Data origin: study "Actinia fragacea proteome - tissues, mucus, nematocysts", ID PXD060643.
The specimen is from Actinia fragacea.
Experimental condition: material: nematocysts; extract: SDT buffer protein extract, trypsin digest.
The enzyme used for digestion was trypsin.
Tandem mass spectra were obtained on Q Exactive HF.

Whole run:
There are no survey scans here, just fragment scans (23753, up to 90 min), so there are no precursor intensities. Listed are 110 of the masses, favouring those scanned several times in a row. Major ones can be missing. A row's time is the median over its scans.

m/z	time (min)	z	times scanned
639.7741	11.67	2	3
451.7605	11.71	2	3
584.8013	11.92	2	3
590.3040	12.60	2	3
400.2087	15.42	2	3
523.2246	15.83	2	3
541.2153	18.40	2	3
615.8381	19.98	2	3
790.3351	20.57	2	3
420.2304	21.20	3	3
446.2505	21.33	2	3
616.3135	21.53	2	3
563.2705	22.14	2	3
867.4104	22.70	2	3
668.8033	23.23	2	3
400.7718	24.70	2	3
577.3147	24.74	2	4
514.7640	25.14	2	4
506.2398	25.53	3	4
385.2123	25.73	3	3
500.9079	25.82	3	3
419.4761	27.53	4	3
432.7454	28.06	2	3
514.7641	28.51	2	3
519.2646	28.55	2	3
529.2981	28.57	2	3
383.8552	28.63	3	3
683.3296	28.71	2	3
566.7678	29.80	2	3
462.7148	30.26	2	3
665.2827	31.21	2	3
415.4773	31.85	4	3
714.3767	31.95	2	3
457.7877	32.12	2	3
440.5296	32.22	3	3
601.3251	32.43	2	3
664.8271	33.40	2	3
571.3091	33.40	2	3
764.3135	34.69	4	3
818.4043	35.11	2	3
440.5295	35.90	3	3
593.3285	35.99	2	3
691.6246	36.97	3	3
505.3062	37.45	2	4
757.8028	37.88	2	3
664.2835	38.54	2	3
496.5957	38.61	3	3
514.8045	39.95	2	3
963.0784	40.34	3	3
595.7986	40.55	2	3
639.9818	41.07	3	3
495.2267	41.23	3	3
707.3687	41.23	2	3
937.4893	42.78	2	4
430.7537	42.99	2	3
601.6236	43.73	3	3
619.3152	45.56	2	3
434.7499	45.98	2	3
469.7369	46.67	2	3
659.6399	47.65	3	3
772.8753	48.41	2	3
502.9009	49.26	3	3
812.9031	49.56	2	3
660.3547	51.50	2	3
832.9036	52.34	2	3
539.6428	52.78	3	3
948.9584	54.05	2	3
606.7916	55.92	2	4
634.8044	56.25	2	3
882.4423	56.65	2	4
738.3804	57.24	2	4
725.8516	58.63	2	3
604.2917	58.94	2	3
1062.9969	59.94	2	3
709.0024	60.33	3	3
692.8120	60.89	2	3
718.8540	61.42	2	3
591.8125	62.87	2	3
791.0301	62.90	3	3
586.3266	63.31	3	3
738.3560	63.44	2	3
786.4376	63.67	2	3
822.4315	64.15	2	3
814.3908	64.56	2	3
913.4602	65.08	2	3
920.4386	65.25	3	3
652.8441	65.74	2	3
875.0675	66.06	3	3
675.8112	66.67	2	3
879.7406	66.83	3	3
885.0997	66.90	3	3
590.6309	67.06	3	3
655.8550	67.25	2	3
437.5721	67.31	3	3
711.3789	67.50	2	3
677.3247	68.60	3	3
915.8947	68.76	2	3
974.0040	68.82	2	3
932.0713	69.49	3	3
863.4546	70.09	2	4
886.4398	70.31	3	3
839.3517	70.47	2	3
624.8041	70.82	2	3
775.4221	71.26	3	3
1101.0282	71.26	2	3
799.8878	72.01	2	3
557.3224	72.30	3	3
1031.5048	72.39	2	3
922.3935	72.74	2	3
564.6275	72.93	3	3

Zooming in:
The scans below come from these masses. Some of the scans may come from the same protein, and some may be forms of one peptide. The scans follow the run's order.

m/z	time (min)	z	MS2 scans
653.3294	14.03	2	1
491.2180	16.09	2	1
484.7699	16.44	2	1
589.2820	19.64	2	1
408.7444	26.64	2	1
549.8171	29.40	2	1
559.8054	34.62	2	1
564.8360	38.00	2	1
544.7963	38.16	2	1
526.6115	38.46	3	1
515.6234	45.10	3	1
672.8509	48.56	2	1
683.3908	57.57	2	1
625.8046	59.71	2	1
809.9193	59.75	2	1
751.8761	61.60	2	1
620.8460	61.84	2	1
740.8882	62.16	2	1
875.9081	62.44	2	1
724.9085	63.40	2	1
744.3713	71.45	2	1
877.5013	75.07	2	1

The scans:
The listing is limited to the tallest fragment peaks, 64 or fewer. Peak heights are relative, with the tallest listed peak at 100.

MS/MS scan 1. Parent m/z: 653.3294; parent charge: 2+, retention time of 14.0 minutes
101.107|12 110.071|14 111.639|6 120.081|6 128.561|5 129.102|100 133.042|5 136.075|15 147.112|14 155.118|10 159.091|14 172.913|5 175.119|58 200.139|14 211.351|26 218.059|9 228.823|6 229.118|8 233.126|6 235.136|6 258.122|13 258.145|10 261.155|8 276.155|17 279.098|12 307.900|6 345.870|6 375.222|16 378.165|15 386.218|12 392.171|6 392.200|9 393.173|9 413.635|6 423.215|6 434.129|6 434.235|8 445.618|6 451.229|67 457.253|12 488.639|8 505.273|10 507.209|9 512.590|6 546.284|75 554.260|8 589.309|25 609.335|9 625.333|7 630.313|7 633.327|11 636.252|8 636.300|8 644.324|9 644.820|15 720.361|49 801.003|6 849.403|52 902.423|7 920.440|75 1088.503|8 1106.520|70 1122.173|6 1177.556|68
Assignments: 175.119 -> y1 +R, 434.235 -> y4 +TSA, 505.273 -> y5 +A, 633.327 -> y6 +Q, 720.361 -> y7 +S, 849.403 -> y8 +E, 920.440 -> y9 +A, 1106.520 -> y10 +W, 1177.556 -> y11 +A, 200.139 -> b2 +KA, 386.218 -> b3 +W, 457.253 -> b4 +A, 902.423 -> y9-H2O, 1088.503 -> y10-H2O, 101.107 -> a1, 644.324 -> precursor-H2O^2, 644.820 -> precursor-NH3^2, 258.122 -> internal AW, 159.091 -> imm. W
Hits:
1. KAWAESQATSAR (confidence 99%)

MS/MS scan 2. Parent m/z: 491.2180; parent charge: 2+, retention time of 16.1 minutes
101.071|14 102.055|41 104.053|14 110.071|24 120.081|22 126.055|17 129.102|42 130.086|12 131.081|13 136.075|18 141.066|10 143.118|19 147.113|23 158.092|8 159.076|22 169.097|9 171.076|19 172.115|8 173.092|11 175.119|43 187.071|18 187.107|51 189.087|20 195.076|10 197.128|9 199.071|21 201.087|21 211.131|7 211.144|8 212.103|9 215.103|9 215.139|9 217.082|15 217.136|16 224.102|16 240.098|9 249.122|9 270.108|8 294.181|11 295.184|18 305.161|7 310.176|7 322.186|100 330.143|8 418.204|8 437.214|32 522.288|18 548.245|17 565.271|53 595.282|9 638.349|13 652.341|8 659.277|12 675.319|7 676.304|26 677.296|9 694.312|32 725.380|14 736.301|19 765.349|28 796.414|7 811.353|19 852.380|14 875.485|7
Assignments: 175.119 -> y1 +R, 322.186 -> y2 +F, 437.214 -> y3 +D, 565.271 -> y4 +Q, 694.312 -> y5 +E, 765.349 -> y6 +A, 852.380 -> y7 +S, 217.082 -> b2 +ES, 158.092 -> y1-NH3, 305.161 -> y2-NH3, 548.245 -> y4-NH3, 676.304 -> y5-H2O, 199.071 -> b2-H2O, 270.108 -> b3-H2O, 102.055 -> a1, 189.087 -> a2, 131.081 -> internal SA-CO, 141.066 -> internal SA-H2O, 159.076 -> internal SA, 173.092 -> internal AE-CO, 201.087 -> internal AE, 101.071 -> imm. Q, 120.081 -> imm. F
Hits:
1. ESAEQDFR (confidence 99%)

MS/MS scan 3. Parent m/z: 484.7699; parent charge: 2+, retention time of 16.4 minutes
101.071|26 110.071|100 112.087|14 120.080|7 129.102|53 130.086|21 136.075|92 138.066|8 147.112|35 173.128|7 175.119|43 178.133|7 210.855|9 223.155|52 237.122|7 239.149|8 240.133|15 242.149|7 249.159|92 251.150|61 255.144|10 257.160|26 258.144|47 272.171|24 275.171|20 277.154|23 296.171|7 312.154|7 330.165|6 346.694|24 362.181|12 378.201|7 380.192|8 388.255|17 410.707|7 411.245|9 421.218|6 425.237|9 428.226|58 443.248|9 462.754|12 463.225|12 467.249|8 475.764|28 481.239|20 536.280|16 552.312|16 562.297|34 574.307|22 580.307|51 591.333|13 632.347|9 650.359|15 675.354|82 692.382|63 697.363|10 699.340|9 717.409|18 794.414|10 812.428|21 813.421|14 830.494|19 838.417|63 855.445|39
Assignments: 175.119 -> y1 +R, 272.171 -> y2 +P, 591.333 -> y4 +YR, 296.171 -> y4^2, 692.382 -> y5 +T, 346.694 -> y5^2, 855.445 -> y6 +Y, 428.226 -> y6^2, 277.154 -> b2 +IY, 378.201 -> b3 +T, 697.363 -> b5 +YR, 794.414 -> b6 +P, 255.144 -> y2-NH3, 411.245 -> y3-NH3, 574.307 -> y4-NH3, 675.354 -> y5-NH3, 838.417 -> y6-NH3, 249.159 -> a2, 475.764 -> precursor-H2O^2, 421.218 -> internal TYR, 112.087 -> imm. R-NH3, 136.075 -> imm. Y
Hits:
1. IYTYRPR (confidence 95%)

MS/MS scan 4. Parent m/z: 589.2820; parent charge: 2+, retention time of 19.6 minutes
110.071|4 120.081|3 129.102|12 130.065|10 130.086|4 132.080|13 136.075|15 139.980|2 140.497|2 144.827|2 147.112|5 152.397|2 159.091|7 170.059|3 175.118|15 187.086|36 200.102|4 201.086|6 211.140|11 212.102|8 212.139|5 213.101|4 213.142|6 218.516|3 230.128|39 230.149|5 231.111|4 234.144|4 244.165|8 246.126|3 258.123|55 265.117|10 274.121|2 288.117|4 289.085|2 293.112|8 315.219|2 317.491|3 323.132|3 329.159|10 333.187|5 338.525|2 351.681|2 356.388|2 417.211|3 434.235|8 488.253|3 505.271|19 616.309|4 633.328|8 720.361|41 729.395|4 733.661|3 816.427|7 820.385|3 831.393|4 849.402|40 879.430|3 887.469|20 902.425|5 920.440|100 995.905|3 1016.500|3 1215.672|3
Relative to scan 1, this peptide measures about 128.09 Da lighter. The peaks in common include that scan's y1, y4, y5, y6, y7, y8 and y9. Moved by the same mass: that scan's b3 to 258.123 (b2 here), b4 to 329.159 (b3 here).
Assignments: 175.118 -> y1 +R, 333.187 -> y3 +SA, 434.235 -> y4 +T, 505.271 -> y5 +A, 633.328 -> y6 +Q, 720.361 -> y7 +S, 849.402 -> y8 +E, 920.440 -> y9 +A, 258.123 -> b2 +AW, 329.159 -> b3 +A, 417.211 -> y4-NH3, 351.681 -> y7-H2O^2, 831.393 -> y8-H2O, 902.425 -> y9-H2O, 230.128 -> a2, 200.102 -> internal QA, 201.086 -> internal AE, 288.117 -> internal AES, 159.091 -> imm. W
Hits:
1. AWAESQATSAR (confidence 99%)

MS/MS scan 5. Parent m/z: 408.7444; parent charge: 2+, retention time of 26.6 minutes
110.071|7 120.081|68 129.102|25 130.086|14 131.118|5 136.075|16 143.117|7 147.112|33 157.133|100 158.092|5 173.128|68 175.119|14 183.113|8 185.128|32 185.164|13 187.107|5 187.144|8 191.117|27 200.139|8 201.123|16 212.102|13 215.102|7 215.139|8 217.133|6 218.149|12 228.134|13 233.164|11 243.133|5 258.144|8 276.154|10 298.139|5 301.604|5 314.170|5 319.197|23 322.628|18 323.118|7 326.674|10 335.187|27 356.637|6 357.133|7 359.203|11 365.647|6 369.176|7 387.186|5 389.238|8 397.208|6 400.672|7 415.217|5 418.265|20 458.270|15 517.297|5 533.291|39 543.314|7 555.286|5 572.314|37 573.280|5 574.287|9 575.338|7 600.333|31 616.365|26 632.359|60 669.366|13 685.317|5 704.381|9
Assignments: 147.112 -> y1 +K, 218.149 -> y2 +A, 319.197 -> y3 +T, 418.265 -> y4 +V, 533.291 -> y5 +D, 632.359 -> y6 +V, 185.128 -> b2 +AL, 129.102 -> y1-H2O, 130.086 -> y1-NH3, 200.139 -> y2-H2O, 201.123 -> y2-NH3, 258.144 -> y5-H2O^2, 157.133 -> a2, 314.170 -> internal VDV, 387.186 -> internal DVTA, 415.217 -> internal VDVT
Hits:
1. ALVDVTAK (confidence 99%)

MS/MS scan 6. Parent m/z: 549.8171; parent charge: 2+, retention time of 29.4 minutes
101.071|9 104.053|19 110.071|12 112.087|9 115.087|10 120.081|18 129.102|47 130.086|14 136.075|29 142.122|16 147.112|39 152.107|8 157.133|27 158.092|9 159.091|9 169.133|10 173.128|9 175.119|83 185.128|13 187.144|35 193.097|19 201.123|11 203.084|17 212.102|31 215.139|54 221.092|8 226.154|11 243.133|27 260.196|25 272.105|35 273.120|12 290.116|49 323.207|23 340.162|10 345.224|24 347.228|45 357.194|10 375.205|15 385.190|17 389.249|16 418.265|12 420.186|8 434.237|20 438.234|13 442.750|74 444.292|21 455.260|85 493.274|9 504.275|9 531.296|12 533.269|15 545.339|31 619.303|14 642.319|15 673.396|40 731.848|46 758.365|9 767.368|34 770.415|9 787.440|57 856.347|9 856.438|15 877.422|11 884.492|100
Assignments: 175.119 -> y1 +R, 345.224 -> y3 +GL, 444.292 -> y4 +V, 545.339 -> y5 +T, 673.396 -> y6 +Q, 787.440 -> y7 +N, 884.492 -> y8 +P, 442.750 -> y8^2, 493.274 -> y9^2 +T, 215.139 -> b2 +LT, 158.092 -> y1-NH3, 770.415 -> y7-NH3, 434.237 -> y8-NH3^2, 187.144 -> a2, 340.162 -> internal PNQ, 101.071 -> imm. Q, 112.087 -> imm. R-NH3
Hits:
1. LTPNQTVGLR (confidence 99%)

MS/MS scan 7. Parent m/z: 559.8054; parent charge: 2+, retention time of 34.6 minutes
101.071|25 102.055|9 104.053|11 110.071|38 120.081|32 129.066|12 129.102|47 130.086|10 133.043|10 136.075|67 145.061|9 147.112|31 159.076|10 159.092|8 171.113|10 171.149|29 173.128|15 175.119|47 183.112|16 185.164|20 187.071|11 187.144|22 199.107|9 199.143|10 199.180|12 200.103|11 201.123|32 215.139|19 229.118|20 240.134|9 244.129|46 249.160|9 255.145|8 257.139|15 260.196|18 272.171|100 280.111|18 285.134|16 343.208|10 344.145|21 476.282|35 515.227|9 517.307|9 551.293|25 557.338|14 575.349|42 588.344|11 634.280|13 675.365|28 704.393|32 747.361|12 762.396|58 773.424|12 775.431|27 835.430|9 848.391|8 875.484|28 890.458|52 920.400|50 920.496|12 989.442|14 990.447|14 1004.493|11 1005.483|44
Assignments: 147.112 -> y1 +K, 260.196 -> y2 +L, 675.365 -> y7, 762.396 -> y8 +S, 875.484 -> y9 +I, 145.061 -> b2 +SG, 244.129 -> b3 +V, 129.102 -> y1-H2O, 130.086 -> y1-NH3, 551.293 -> precursor-NH3^2
Hits:
1. SGVISGGVSDLK (confidence 99%)

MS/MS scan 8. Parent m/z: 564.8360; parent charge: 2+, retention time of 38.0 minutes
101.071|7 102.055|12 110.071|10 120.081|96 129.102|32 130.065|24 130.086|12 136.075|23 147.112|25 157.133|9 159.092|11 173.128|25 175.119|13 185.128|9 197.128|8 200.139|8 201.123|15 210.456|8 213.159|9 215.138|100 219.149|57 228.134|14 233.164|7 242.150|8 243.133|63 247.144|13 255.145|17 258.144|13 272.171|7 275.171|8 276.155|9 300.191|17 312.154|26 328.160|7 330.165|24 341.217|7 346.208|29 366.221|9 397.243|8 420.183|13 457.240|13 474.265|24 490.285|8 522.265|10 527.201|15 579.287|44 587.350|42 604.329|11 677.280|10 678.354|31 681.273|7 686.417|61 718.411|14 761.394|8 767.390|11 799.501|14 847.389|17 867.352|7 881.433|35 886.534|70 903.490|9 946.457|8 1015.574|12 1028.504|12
Assignments: 147.112 -> y1 +K, 275.171 -> y2 +Q, 346.208 -> y3 +A, 474.265 -> y4 +Q, 587.350 -> y5 +L, 686.417 -> y6 +V, 799.501 -> y7 +I, 886.534 -> y8 +S, 1015.574 -> y9 +E, 243.133 -> b2 +LE, 330.165 -> b3 +S, 129.102 -> y1-H2O, 130.086 -> y1-NH3, 258.144 -> y2-NH3, 457.240 -> y4-NH3, 312.154 -> b3-H2O, 215.138 -> a2, 173.128 -> internal SI-CO, 201.123 -> internal SI, 213.159 -> internal IV, 242.150 -> internal LQ, 300.191 -> internal SIV, 328.160 -> internal QAQ, 341.217 -> internal VLQ, 101.071 -> imm. Q, 102.055 -> imm. E
Hits:
1. LESIVLQAQK (confidence 99%)
Probably mixed in: VFNYNTLEK (2+), giving 247.144 -> b2, 276.155 -> y2, 490.285 -> y4, 604.329 -> y5, 767.390 -> y6, 881.433 -> y7, 1028.504 -> y8

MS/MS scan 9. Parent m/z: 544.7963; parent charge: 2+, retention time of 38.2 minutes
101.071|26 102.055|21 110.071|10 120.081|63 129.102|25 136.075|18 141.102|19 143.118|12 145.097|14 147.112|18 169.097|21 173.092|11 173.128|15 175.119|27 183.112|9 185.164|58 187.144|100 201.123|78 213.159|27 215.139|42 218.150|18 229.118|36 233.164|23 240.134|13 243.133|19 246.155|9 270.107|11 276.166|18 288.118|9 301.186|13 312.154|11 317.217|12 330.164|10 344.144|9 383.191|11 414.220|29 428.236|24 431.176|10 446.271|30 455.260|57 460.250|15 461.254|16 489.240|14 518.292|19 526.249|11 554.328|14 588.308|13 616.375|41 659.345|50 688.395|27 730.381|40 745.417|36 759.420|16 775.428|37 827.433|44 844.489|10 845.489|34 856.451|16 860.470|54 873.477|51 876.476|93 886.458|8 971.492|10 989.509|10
Assignments: 147.112 -> y1 +K, 218.150 -> y2 +A, 317.217 -> y3 +V, 759.420 -> y7, 860.470 -> y8 +T, 989.509 -> y9 +E, 229.118 -> b2 +VE, 330.164 -> b3 +T, 129.102 -> y1-H2O, 971.492 -> y9-H2O, 312.154 -> b3-H2O, 526.249 -> b5-H2O, 201.123 -> a2, 102.055 -> imm. E
Hits:
1. VETVDDLVAK (confidence 99%)

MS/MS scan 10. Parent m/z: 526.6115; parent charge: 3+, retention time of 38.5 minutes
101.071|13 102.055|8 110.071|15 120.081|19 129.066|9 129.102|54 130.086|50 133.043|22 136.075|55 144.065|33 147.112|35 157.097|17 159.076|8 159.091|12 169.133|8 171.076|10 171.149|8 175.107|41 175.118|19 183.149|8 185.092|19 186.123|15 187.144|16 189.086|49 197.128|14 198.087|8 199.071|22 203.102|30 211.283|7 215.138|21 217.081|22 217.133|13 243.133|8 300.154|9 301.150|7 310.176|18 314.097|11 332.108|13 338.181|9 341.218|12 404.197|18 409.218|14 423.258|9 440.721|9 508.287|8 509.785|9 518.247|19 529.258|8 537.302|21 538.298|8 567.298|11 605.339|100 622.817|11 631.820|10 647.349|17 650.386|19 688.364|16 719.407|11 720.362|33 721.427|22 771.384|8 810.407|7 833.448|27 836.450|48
Assignments: 175.118 -> y1 +R, 338.181 -> y2 +Y, 409.218 -> y3 +A, 508.287 -> y4 +V, 605.339 -> y5 +P, 833.448 -> y7 +VD[+14.0157], 509.785 -> y9^2 +GK, 567.298 -> y10^2 +D, 631.820 -> y11^2 +E, 688.364 -> y12^2 +L, 203.102 -> b2 +TT, 622.817 -> y11-H2O^2, 185.092 -> b2-H2O, 175.107 -> a2, 301.150 -> internal DGK, 102.055 -> imm. E, 136.075 -> imm. Y
Hits:
1. TTLEDGKVD[+14.0157]PVAYR (confidence 70%)
2. TTLEDGK[+14.0157]VDPVAYR (confidence 5%)
Too few site-determining ions to place the modification firmly.

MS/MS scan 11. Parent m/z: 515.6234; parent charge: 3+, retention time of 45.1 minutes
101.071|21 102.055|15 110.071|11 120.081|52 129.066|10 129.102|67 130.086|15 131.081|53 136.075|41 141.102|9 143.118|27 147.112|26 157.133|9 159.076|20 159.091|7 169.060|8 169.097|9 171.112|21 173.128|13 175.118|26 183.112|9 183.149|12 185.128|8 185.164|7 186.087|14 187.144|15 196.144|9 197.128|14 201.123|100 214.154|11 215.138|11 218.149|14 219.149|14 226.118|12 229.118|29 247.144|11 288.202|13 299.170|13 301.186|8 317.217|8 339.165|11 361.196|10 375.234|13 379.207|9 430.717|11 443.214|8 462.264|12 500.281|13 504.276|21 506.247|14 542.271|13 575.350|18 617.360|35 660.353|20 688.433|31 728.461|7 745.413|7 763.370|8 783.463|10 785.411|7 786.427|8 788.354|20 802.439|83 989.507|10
Compared with scan 9, this peptide measures about 456.27 Da heavier. Shared peaks include scan 9's y1, y2, y3 and y9. Shifted by that mass: scan 9's b3 to 786.427 (b8 here).
Assignments: 147.112 -> y1 +K, 218.149 -> y2 +A, 317.217 -> y3 +V, 660.353 -> y6 +DDL, 989.507 -> y9 +ETV, 159.076 -> b2 +SA, 786.427 -> b8, 129.102 -> y1-H2O, 130.086 -> y1-NH3, 201.123 -> y2-NH3, 131.081 -> a2, 443.214 -> internal VDDL, 102.055 -> imm. E
Hits:
1. SAGIKVETVDDLVAK (confidence 99%)

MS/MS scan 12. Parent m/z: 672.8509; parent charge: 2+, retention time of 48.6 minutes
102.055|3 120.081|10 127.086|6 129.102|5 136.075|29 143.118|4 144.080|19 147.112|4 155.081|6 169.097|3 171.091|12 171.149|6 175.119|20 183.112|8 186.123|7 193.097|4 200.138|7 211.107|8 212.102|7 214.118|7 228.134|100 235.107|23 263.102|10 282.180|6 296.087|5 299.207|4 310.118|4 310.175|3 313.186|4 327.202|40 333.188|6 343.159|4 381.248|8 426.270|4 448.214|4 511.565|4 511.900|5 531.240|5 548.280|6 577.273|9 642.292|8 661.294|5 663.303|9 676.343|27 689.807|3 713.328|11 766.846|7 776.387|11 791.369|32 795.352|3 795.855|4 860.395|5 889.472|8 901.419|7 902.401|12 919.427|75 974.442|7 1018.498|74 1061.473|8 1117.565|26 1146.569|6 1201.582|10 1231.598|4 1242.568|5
Assignments: 175.119 -> y1 +R, 577.273 -> y4 +C[+57.0215]LE, 676.343 -> y5 +V, 791.369 -> y6 +D, 919.427 -> y7 +Q, 1018.498 -> y8 +V, 1117.565 -> y9 +V, 1231.598 -> y10 +N, 228.134 -> b2 +LN, 327.202 -> b3 +V, 426.270 -> b4 +V, 901.419 -> y7-H2O, 902.401 -> y7-NH3, 211.107 -> b2-NH3, 310.175 -> b3-NH3, 200.138 -> a2, 299.207 -> a3, 186.123 -> internal NV-CO, 214.118 -> internal NV, 313.186 -> internal NVV, 343.159 -> internal VQD, 102.055 -> imm. E
Hits:
1. LNVVQDVC[+57.0215]LER (confidence 99%)

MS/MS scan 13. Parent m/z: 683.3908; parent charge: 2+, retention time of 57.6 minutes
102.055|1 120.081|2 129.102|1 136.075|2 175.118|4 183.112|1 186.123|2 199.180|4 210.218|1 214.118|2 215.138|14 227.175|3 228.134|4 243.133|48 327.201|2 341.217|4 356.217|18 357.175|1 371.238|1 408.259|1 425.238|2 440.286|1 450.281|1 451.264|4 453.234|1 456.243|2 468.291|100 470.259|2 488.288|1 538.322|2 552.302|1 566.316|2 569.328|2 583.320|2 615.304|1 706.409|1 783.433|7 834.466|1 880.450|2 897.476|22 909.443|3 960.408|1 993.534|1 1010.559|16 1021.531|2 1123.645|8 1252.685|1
Assignments: 175.118 -> y1 +R, 371.238 -> y3 +PV, 468.291 -> y4 +P, 583.320 -> y5 +D, 783.433 -> y7 +VT, 897.476 -> y8 +N, 1010.559 -> y9 +L, 1123.645 -> y10 +I, 1252.685 -> y11 +E, 243.133 -> b2 +IE, 356.217 -> b3 +I, 450.281 -> y4-H2O, 451.264 -> y4-NH3, 880.450 -> y8-NH3, 993.534 -> y9-NH3, 566.316 -> b5-NH3, 215.138 -> a2, 186.123 -> internal NV-CO, 199.180 -> internal IL-CO, 214.118 -> internal NV, 227.175 -> internal IL, 228.134 -> internal LN, 327.201 -> internal LNV, 341.217 -> internal ILN, 440.286 -> internal ILNV, 470.259 -> internal EILN, 102.055 -> imm. E
Hits:
1. IEILNVTDPPVR (confidence 99%)

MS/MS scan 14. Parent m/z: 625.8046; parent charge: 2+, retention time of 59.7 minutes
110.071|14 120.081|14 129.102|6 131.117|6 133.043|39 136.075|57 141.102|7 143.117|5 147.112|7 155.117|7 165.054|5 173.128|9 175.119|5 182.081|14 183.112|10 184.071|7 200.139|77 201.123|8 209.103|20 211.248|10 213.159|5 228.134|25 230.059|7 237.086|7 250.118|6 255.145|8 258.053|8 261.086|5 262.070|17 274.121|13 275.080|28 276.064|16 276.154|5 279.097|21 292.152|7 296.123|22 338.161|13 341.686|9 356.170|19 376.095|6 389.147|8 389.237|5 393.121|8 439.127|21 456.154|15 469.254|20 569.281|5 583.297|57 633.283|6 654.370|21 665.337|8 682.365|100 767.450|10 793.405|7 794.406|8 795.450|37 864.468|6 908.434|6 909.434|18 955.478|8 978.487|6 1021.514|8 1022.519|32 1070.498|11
Assignments: 182.081 -> y1 +Y, 296.123 -> y2 +N, 456.154 -> y3 +C[+57.0215], 209.103 -> b2 +HA, 356.170 -> b3 +F, 469.254 -> b4 +I, 583.297 -> b5 +N, 292.152 -> b5^2, 682.365 -> b6 +V, 341.686 -> b6^2, 795.450 -> b7 +L, 955.478 -> b8 +C[+57.0215], 279.097 -> y2-NH3, 439.127 -> y3-NH3, 338.161 -> b3-H2O, 665.337 -> b6-NH3, 654.370 -> a6, 767.450 -> a7, 200.139 -> internal IN-CO, 213.159 -> internal VL, 228.134 -> internal IN, 274.121 -> internal LC[+57.0215], 275.080 -> internal C[+57.0215]N, 110.071 -> imm. H, 120.081 -> imm. F, 133.043 -> imm. C(cam), 136.075 -> imm. Y
Hits:
1. HAFINVLC[+57.0215]NY (confidence 99%)

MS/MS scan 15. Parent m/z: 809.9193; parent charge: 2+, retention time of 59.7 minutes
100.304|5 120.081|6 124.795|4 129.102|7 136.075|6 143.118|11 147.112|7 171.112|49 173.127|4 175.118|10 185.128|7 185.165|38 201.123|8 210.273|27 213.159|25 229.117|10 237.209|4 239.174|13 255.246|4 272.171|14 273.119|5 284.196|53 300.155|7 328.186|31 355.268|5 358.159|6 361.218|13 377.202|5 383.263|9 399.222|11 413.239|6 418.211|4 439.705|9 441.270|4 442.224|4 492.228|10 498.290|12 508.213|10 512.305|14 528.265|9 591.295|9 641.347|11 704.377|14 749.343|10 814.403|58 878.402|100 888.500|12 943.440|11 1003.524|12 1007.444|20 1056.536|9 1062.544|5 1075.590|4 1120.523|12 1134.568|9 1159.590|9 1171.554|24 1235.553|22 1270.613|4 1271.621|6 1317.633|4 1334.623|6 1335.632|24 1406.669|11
Assignments: 147.112 -> y1 +K, 377.202 -> y3 +TE, 492.228 -> y4 +D, 591.295 -> y5 +V, 704.377 -> y6 +I, 888.500 -> y8 +AI, 1003.524 -> y9 +D, 1134.568 -> y10 +M, 1335.632 -> y12 +SN, 1406.669 -> y13 +A, 213.159 -> b2 +VL, 284.196 -> b3 +A, 129.102 -> y1-H2O, 1317.633 -> y12-H2O, 185.165 -> a2, 273.119 -> internal ASN, 300.155 -> internal DAI, 328.186 -> internal IVD, 413.239 -> internal DAII, 441.270 -> internal IIVD
Hits:
1. VLASNMDAIIVDTEK (confidence 99%)

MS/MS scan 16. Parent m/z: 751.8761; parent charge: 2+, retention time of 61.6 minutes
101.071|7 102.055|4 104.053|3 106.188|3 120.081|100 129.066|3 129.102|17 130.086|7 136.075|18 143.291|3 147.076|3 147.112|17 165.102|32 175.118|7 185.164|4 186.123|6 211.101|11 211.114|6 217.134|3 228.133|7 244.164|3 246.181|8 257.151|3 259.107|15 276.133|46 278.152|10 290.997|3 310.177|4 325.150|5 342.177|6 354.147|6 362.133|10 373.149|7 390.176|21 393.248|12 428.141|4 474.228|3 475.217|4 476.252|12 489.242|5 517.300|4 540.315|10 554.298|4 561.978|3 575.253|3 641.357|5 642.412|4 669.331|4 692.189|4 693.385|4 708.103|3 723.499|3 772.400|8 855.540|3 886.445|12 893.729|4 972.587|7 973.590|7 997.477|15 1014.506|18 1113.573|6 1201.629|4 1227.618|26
Assignments: 147.112 -> y1 +K, 246.181 -> y2 +V, 393.248 -> y3 +F, 540.315 -> y4 +F, 641.357 -> y5 +T, 772.400 -> y6 +M, 886.445 -> y7 +N, 1014.506 -> y8 +Q, 1113.573 -> y9 +V, 1227.618 -> y10 +N, 276.133 -> b2 +FQ, 390.176 -> b3 +N, 489.242 -> b4 +V, 129.102 -> y1-H2O, 130.086 -> y1-NH3, 997.477 -> y8-NH3, 669.331 -> y11-H2O^2, 259.107 -> b2-NH3, 373.149 -> b3-NH3, 228.133 -> internal VQ, 342.177 -> internal QNV, 101.071 -> imm. Q, 104.053 -> imm. M, 120.081 -> imm. F
Hits:
1. FQNVQNMTFFVK (confidence 99%)

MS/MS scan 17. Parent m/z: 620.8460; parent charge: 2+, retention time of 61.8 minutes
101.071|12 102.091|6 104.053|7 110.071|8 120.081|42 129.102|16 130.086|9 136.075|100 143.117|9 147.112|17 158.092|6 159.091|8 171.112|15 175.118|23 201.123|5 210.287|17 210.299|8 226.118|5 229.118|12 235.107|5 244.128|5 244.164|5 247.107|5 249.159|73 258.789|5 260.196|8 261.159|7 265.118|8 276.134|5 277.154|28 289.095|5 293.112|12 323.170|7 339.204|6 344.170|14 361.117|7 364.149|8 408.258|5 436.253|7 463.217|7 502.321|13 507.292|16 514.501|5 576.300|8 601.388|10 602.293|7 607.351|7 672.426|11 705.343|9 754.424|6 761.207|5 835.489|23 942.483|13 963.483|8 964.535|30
Assignments: 147.112 -> y1 +K, 260.196 -> y2 +I, 502.321 -> y4 +EL, 601.388 -> y5 +V, 672.426 -> y6 +A, 835.489 -> y7 +Y, 964.535 -> y8 +E, 277.154 -> b2 +LY, 129.102 -> y1-H2O, 130.086 -> y1-NH3, 963.483 -> b8-H2O, 249.159 -> a2, 143.117 -> internal AV-CO, 171.112 -> internal AV, 201.123 -> internal VE-CO, 229.118 -> internal VE, 235.107 -> internal YA, 265.118 -> internal YE-CO, 293.112 -> internal YE, 364.149 -> internal EYA, 463.217 -> internal EYAV, 136.075 -> imm. Y
Hits:
1. LYEYAVELIK (confidence 99%)

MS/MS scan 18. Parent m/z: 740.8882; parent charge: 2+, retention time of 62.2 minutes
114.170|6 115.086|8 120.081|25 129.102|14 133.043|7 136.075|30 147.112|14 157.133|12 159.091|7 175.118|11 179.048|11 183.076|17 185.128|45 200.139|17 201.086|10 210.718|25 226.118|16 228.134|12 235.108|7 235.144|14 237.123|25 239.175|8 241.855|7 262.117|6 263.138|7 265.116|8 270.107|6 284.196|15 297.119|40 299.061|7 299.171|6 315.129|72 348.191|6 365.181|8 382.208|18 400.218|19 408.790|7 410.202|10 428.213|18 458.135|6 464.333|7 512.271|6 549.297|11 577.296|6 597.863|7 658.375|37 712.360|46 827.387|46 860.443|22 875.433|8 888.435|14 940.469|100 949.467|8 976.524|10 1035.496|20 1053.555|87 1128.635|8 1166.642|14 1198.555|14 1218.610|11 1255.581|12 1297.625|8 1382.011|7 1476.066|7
Assignments: 175.118 -> y1 +R, 549.297 -> y5, 712.360 -> y6 +Y, 827.387 -> y7 +D, 940.469 -> y8 +L, 1053.555 -> y9 +I, 1166.642 -> y10 +I, 201.086 -> b2 +EA, 315.129 -> b3 +N, 428.213 -> b4 +I, 183.076 -> b2-H2O, 297.119 -> b3-H2O, 410.202 -> b4-H2O, 400.218 -> a4, 200.139 -> internal NI-CO, 228.134 -> internal NI, 299.171 -> internal ANI, 136.075 -> imm. Y
Hits:
1. EANIILDYSSLSR (confidence 99%)

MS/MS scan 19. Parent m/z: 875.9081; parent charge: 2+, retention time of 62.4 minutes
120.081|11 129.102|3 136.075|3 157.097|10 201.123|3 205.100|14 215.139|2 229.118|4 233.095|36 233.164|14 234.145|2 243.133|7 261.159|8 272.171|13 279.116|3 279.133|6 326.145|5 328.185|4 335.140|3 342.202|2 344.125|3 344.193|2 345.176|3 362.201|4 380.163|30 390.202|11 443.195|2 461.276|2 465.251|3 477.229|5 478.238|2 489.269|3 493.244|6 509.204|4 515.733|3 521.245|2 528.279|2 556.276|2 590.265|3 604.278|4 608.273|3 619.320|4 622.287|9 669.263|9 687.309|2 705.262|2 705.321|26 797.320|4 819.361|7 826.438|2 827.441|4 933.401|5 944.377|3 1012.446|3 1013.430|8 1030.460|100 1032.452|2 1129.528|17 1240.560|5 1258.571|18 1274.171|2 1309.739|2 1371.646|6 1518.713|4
Assignments: 234.145 -> y2 +SK, 362.201 -> y3 +Q, 477.229 -> y4 +D, 608.273 -> y5 +M, 705.321 -> y6 +P, 819.361 -> y7 +N, 933.401 -> y8 +N, 1030.460 -> y9 +P, 515.733 -> y9^2, 1129.528 -> y10 +V, 1258.571 -> y11 +E, 1371.646 -> y12 +I, 1518.713 -> y13 +F, 233.095 -> b2 +TM, 380.163 -> b3 +F, 493.244 -> b4 +I, 622.287 -> b5 +E, 129.102 -> y1-H2O, 344.193 -> y3-H2O, 345.176 -> y3-NH3, 590.265 -> y5-H2O, 687.309 -> y6-H2O, 1012.446 -> y9-H2O, 1013.430 -> y9-NH3, 1240.560 -> y11-H2O, 604.278 -> b5-H2O, 205.100 -> a2, 465.251 -> a4, 201.123 -> internal EV-CO, 215.139 -> internal IE-CO, 229.118 -> internal EV, 233.164 -> internal FI-CO, 243.133 -> internal IE, 261.159 -> internal FI, 279.116 -> internal MF, 326.145 -> internal PNN, 342.202 -> internal IEV, 344.125 -> internal PMD, 390.202 -> internal FIE, 489.269 -> internal FIEV, 669.263 -> internal PNNPMD, 120.081 -> imm. F
Hits:
1. TMFIEVPNNPMDQSK (confidence 99%)

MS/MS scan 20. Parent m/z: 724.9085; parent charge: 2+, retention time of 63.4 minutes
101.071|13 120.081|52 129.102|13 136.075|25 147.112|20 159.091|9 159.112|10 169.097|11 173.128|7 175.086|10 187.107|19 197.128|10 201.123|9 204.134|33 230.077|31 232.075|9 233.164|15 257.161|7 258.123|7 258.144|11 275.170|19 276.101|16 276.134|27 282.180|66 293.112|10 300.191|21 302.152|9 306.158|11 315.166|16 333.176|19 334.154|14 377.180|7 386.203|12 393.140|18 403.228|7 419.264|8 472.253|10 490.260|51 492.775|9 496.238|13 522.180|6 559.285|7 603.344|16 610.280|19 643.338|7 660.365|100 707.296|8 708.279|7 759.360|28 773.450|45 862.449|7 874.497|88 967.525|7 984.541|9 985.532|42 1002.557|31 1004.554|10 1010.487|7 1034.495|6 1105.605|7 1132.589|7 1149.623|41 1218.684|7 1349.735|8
Assignments: 147.112 -> y1 +K, 275.170 -> y2 +Q, 403.228 -> y3 +Q, 490.260 -> y4 +S, 603.344 -> y5 +L, 660.365 -> y6 +G, 773.450 -> y7 +I, 874.497 -> y8 +T, 1002.557 -> y9 +Q, 1149.623 -> y10 +F, 1349.735 -> y12 +SL, 187.107 -> b2 +VS, 300.191 -> b3 +L, 129.102 -> y1-H2O, 257.161 -> y2-H2O, 258.144 -> y2-NH3, 386.203 -> y3-NH3, 472.253 -> y4-H2O, 643.338 -> y6-NH3, 984.541 -> y9-H2O, 985.532 -> y9-NH3, 492.775 -> y9-H2O^2, 1132.589 -> y10-NH3, 169.097 -> b2-H2O, 282.180 -> b3-H2O, 159.112 -> a2, 173.128 -> internal SL-CO, 201.123 -> internal SL, 276.134 -> internal FQ, 377.180 -> internal FQT, 101.071 -> imm. Q, 120.081 -> imm. F
Hits:
1. VSLFQTIGLSQQK (confidence 99%)

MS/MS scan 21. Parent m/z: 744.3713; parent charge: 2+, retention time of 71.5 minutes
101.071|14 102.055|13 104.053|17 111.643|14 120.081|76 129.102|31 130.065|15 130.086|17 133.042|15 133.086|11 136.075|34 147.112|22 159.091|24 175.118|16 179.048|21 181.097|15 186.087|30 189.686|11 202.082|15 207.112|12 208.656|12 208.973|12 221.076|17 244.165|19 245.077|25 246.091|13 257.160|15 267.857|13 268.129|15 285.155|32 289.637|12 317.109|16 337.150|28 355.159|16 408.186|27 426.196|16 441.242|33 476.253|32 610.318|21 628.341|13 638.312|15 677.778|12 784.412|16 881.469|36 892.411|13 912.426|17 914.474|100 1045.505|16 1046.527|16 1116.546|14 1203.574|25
Assignments: 147.112 -> y1 +K, 441.242 -> y3 +FF, 914.474 -> y7, 1045.505 -> y8 +M, 1116.546 -> y9 +A, 1203.574 -> y10 +S, 186.087 -> b2 +QG, 285.155 -> b3 +V, 129.102 -> y1-H2O, 130.086 -> y1-NH3, 268.129 -> b3-NH3, 355.159 -> b4-NH3, 426.196 -> b5-NH3, 101.071 -> a1, 257.160 -> a3, 104.053 -> imm. M, 120.081 -> imm. F
Hits:
1. QGVSAMPTFQFFK (confidence 99%)

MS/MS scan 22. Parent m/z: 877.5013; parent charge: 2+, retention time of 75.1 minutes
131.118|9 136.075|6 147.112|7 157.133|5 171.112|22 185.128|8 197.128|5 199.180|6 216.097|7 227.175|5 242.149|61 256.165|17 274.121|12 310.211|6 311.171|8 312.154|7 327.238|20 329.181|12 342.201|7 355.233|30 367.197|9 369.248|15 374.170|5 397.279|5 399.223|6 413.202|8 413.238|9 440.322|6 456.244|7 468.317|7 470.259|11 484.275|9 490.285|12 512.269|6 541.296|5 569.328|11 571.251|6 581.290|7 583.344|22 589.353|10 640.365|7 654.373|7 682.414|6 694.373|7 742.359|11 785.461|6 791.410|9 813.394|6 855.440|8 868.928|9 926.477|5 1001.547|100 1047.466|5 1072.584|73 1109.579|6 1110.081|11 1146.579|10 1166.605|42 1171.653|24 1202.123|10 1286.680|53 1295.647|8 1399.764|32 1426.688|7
Assignments: 147.112 -> y1 +K, 490.285 -> y4 +TEI, 589.353 -> y5 +V, 791.410 -> y7 +SD, 1001.547 -> y9 +PL, 1072.584 -> y10 +A, 1171.653 -> y11 +V, 1286.680 -> y12 +D, 1399.764 -> y13 +L, 171.112 -> b2 +VA, 242.149 -> b3 +A, 355.233 -> b4 +L, 468.317 -> b5 +L, 583.344 -> b6 +D, 682.414 -> b7 +V, 327.238 -> a4, 440.322 -> a5, 157.133 -> internal AL-CO, 185.128 -> internal AL, 199.180 -> internal LL-CO, 227.175 -> internal LL, 256.165 -> internal AAL, 342.201 -> internal LLD, 369.248 -> internal AALL, 399.223 -> internal LDVA, 413.202 -> internal PLSD, 413.238 -> internal ALLD, 512.269 -> internal PLSDV
Hits:
1. VAALLDVAPLSDVTEIK (confidence 99%)
Probably mixed in: QSLMEPEFVITDFAK (2+), giving 216.097 -> b2, 329.181 -> b3, 581.290 -> y5, 694.373 -> y6, 1166.605 -> y10, 1295.647 -> y11, 1426.688 -> y12

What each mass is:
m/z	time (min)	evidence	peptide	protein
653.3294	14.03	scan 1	KAWAESQATSAR	Uncharacterized protein LOC116298982 (A0A6P8I668)
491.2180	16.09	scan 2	ESAEQDFR	Probable glutamine--tRNA ligase (A0A6P8J047)
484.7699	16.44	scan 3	IYTYRPR	Uncharacterized protein LOC116298982 (A0A6P8I668)
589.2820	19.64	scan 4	AWAESQATSAR	Uncharacterized protein LOC116298982 (A0A6P8I668)
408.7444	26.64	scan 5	ALVDVTAK	Probable glutamine--tRNA ligase (A0A6P8J047)
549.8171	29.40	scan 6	LTPNQTVGLR	Probable glutamine--tRNA ligase (A0A6P8J047)
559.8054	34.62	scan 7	SGVISGGVSDLK	Structural maintenance of chromosomes protein (A0A6P8H0W8)
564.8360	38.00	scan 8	LESIVLQAQK	Probable glutamine--tRNA ligase (A0A6P8J047)
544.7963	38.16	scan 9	VETVDDLVAK	Electron transfer flavoprotein subunit beta (A0A6P8HRF6)
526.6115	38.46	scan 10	TTLEDGKVD[+14.0157]PVAYR (uncertain)	Probable glutamine--tRNA ligase (A0A6P8J047), if the peptide is right
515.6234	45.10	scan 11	SAGIKVETVDDLVAK	Electron transfer flavoprotein subunit beta (A0A6P8HRF6)
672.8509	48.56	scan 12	LNVVQDVC[+57.0215]LER	Uncharacterized protein LOC116298982 (A0A6P8I668)
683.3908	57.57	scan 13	IEILNVTDPPVR	Electron transfer flavoprotein subunit beta (A0A6P8HRF6)
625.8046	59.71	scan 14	HAFINVLC[+57.0215]NY	Uncharacterized protein LOC116298982 (A0A6P8I668)
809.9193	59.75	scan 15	VLASNMDAIIVDTEK	Structural maintenance of chromosomes protein (A0A6P8H0W8)
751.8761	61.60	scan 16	FQNVQNMTFFVK	Thioredoxin-like protein 1 (A0A6P8ING2)
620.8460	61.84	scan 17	LYEYAVELIK	Probable glutamine--tRNA ligase (A0A6P8J047)
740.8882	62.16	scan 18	EANIILDYSSLSR	Structural maintenance of chromosomes protein (A0A6P8H0W8)
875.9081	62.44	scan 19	TMFIEVPNNPMDQSK	Probable glutamine--tRNA ligase (A0A6P8J047)
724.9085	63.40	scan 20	VSLFQTIGLSQQK	Probable glutamine--tRNA ligase (A0A6P8J047)
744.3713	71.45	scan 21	QGVSAMPTFQFFK	Thioredoxin-like protein 1 (A0A6P8ING2)
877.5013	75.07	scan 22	VAALLDVAPLSDVTEIK	Electron transfer flavoprotein subunit alpha (A0A6P8HXJ6)

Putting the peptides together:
- Scans 1, 3, 4, 12 and 14: 5 peptides of Uncharacterized protein LOC116298982 (LOC116298982, A0A6P8I668, Actinia tenebrosa). These scans cover residues 37-47, 124-135, 165-171 and 221-230 of its 230 residues.
- Scans 2, 5, 6, 8, 17, 19 and 20: 7 peptides of Probable glutamine--tRNA ligase (LOC116306845, A0A6P8J047, Actinia tenebrosa). These scans cover residues 34-46, 60-69, 373-382, 618-632, 652-659, 661-670 and 757-764 of its 806 residues. Scan 10 may belong here too.
- Scans 7, 15 and 18: 3 peptides of Structural maintenance of chromosomes protein (LOC116286877, A0A6P8H0W8, Actinia tenebrosa). These scans cover residues 534-548, 647-658 and 981-993 of its 1231 residues.
- Scans 9, 11 and 13: 3 peptides of Electron transfer flavoprotein subunit beta (LOC116292106, A0A6P8HRF6, Actinia tenebrosa). These scans cover residues 222-248 of its 256 residues.
- Scans 16 and 21: 2 peptides of Thioredoxin-like protein 1 (LOC116303051, A0A6P8ING2, Actinia tenebrosa). These scans cover residues 74-86 and 240-251 of its 291 residues.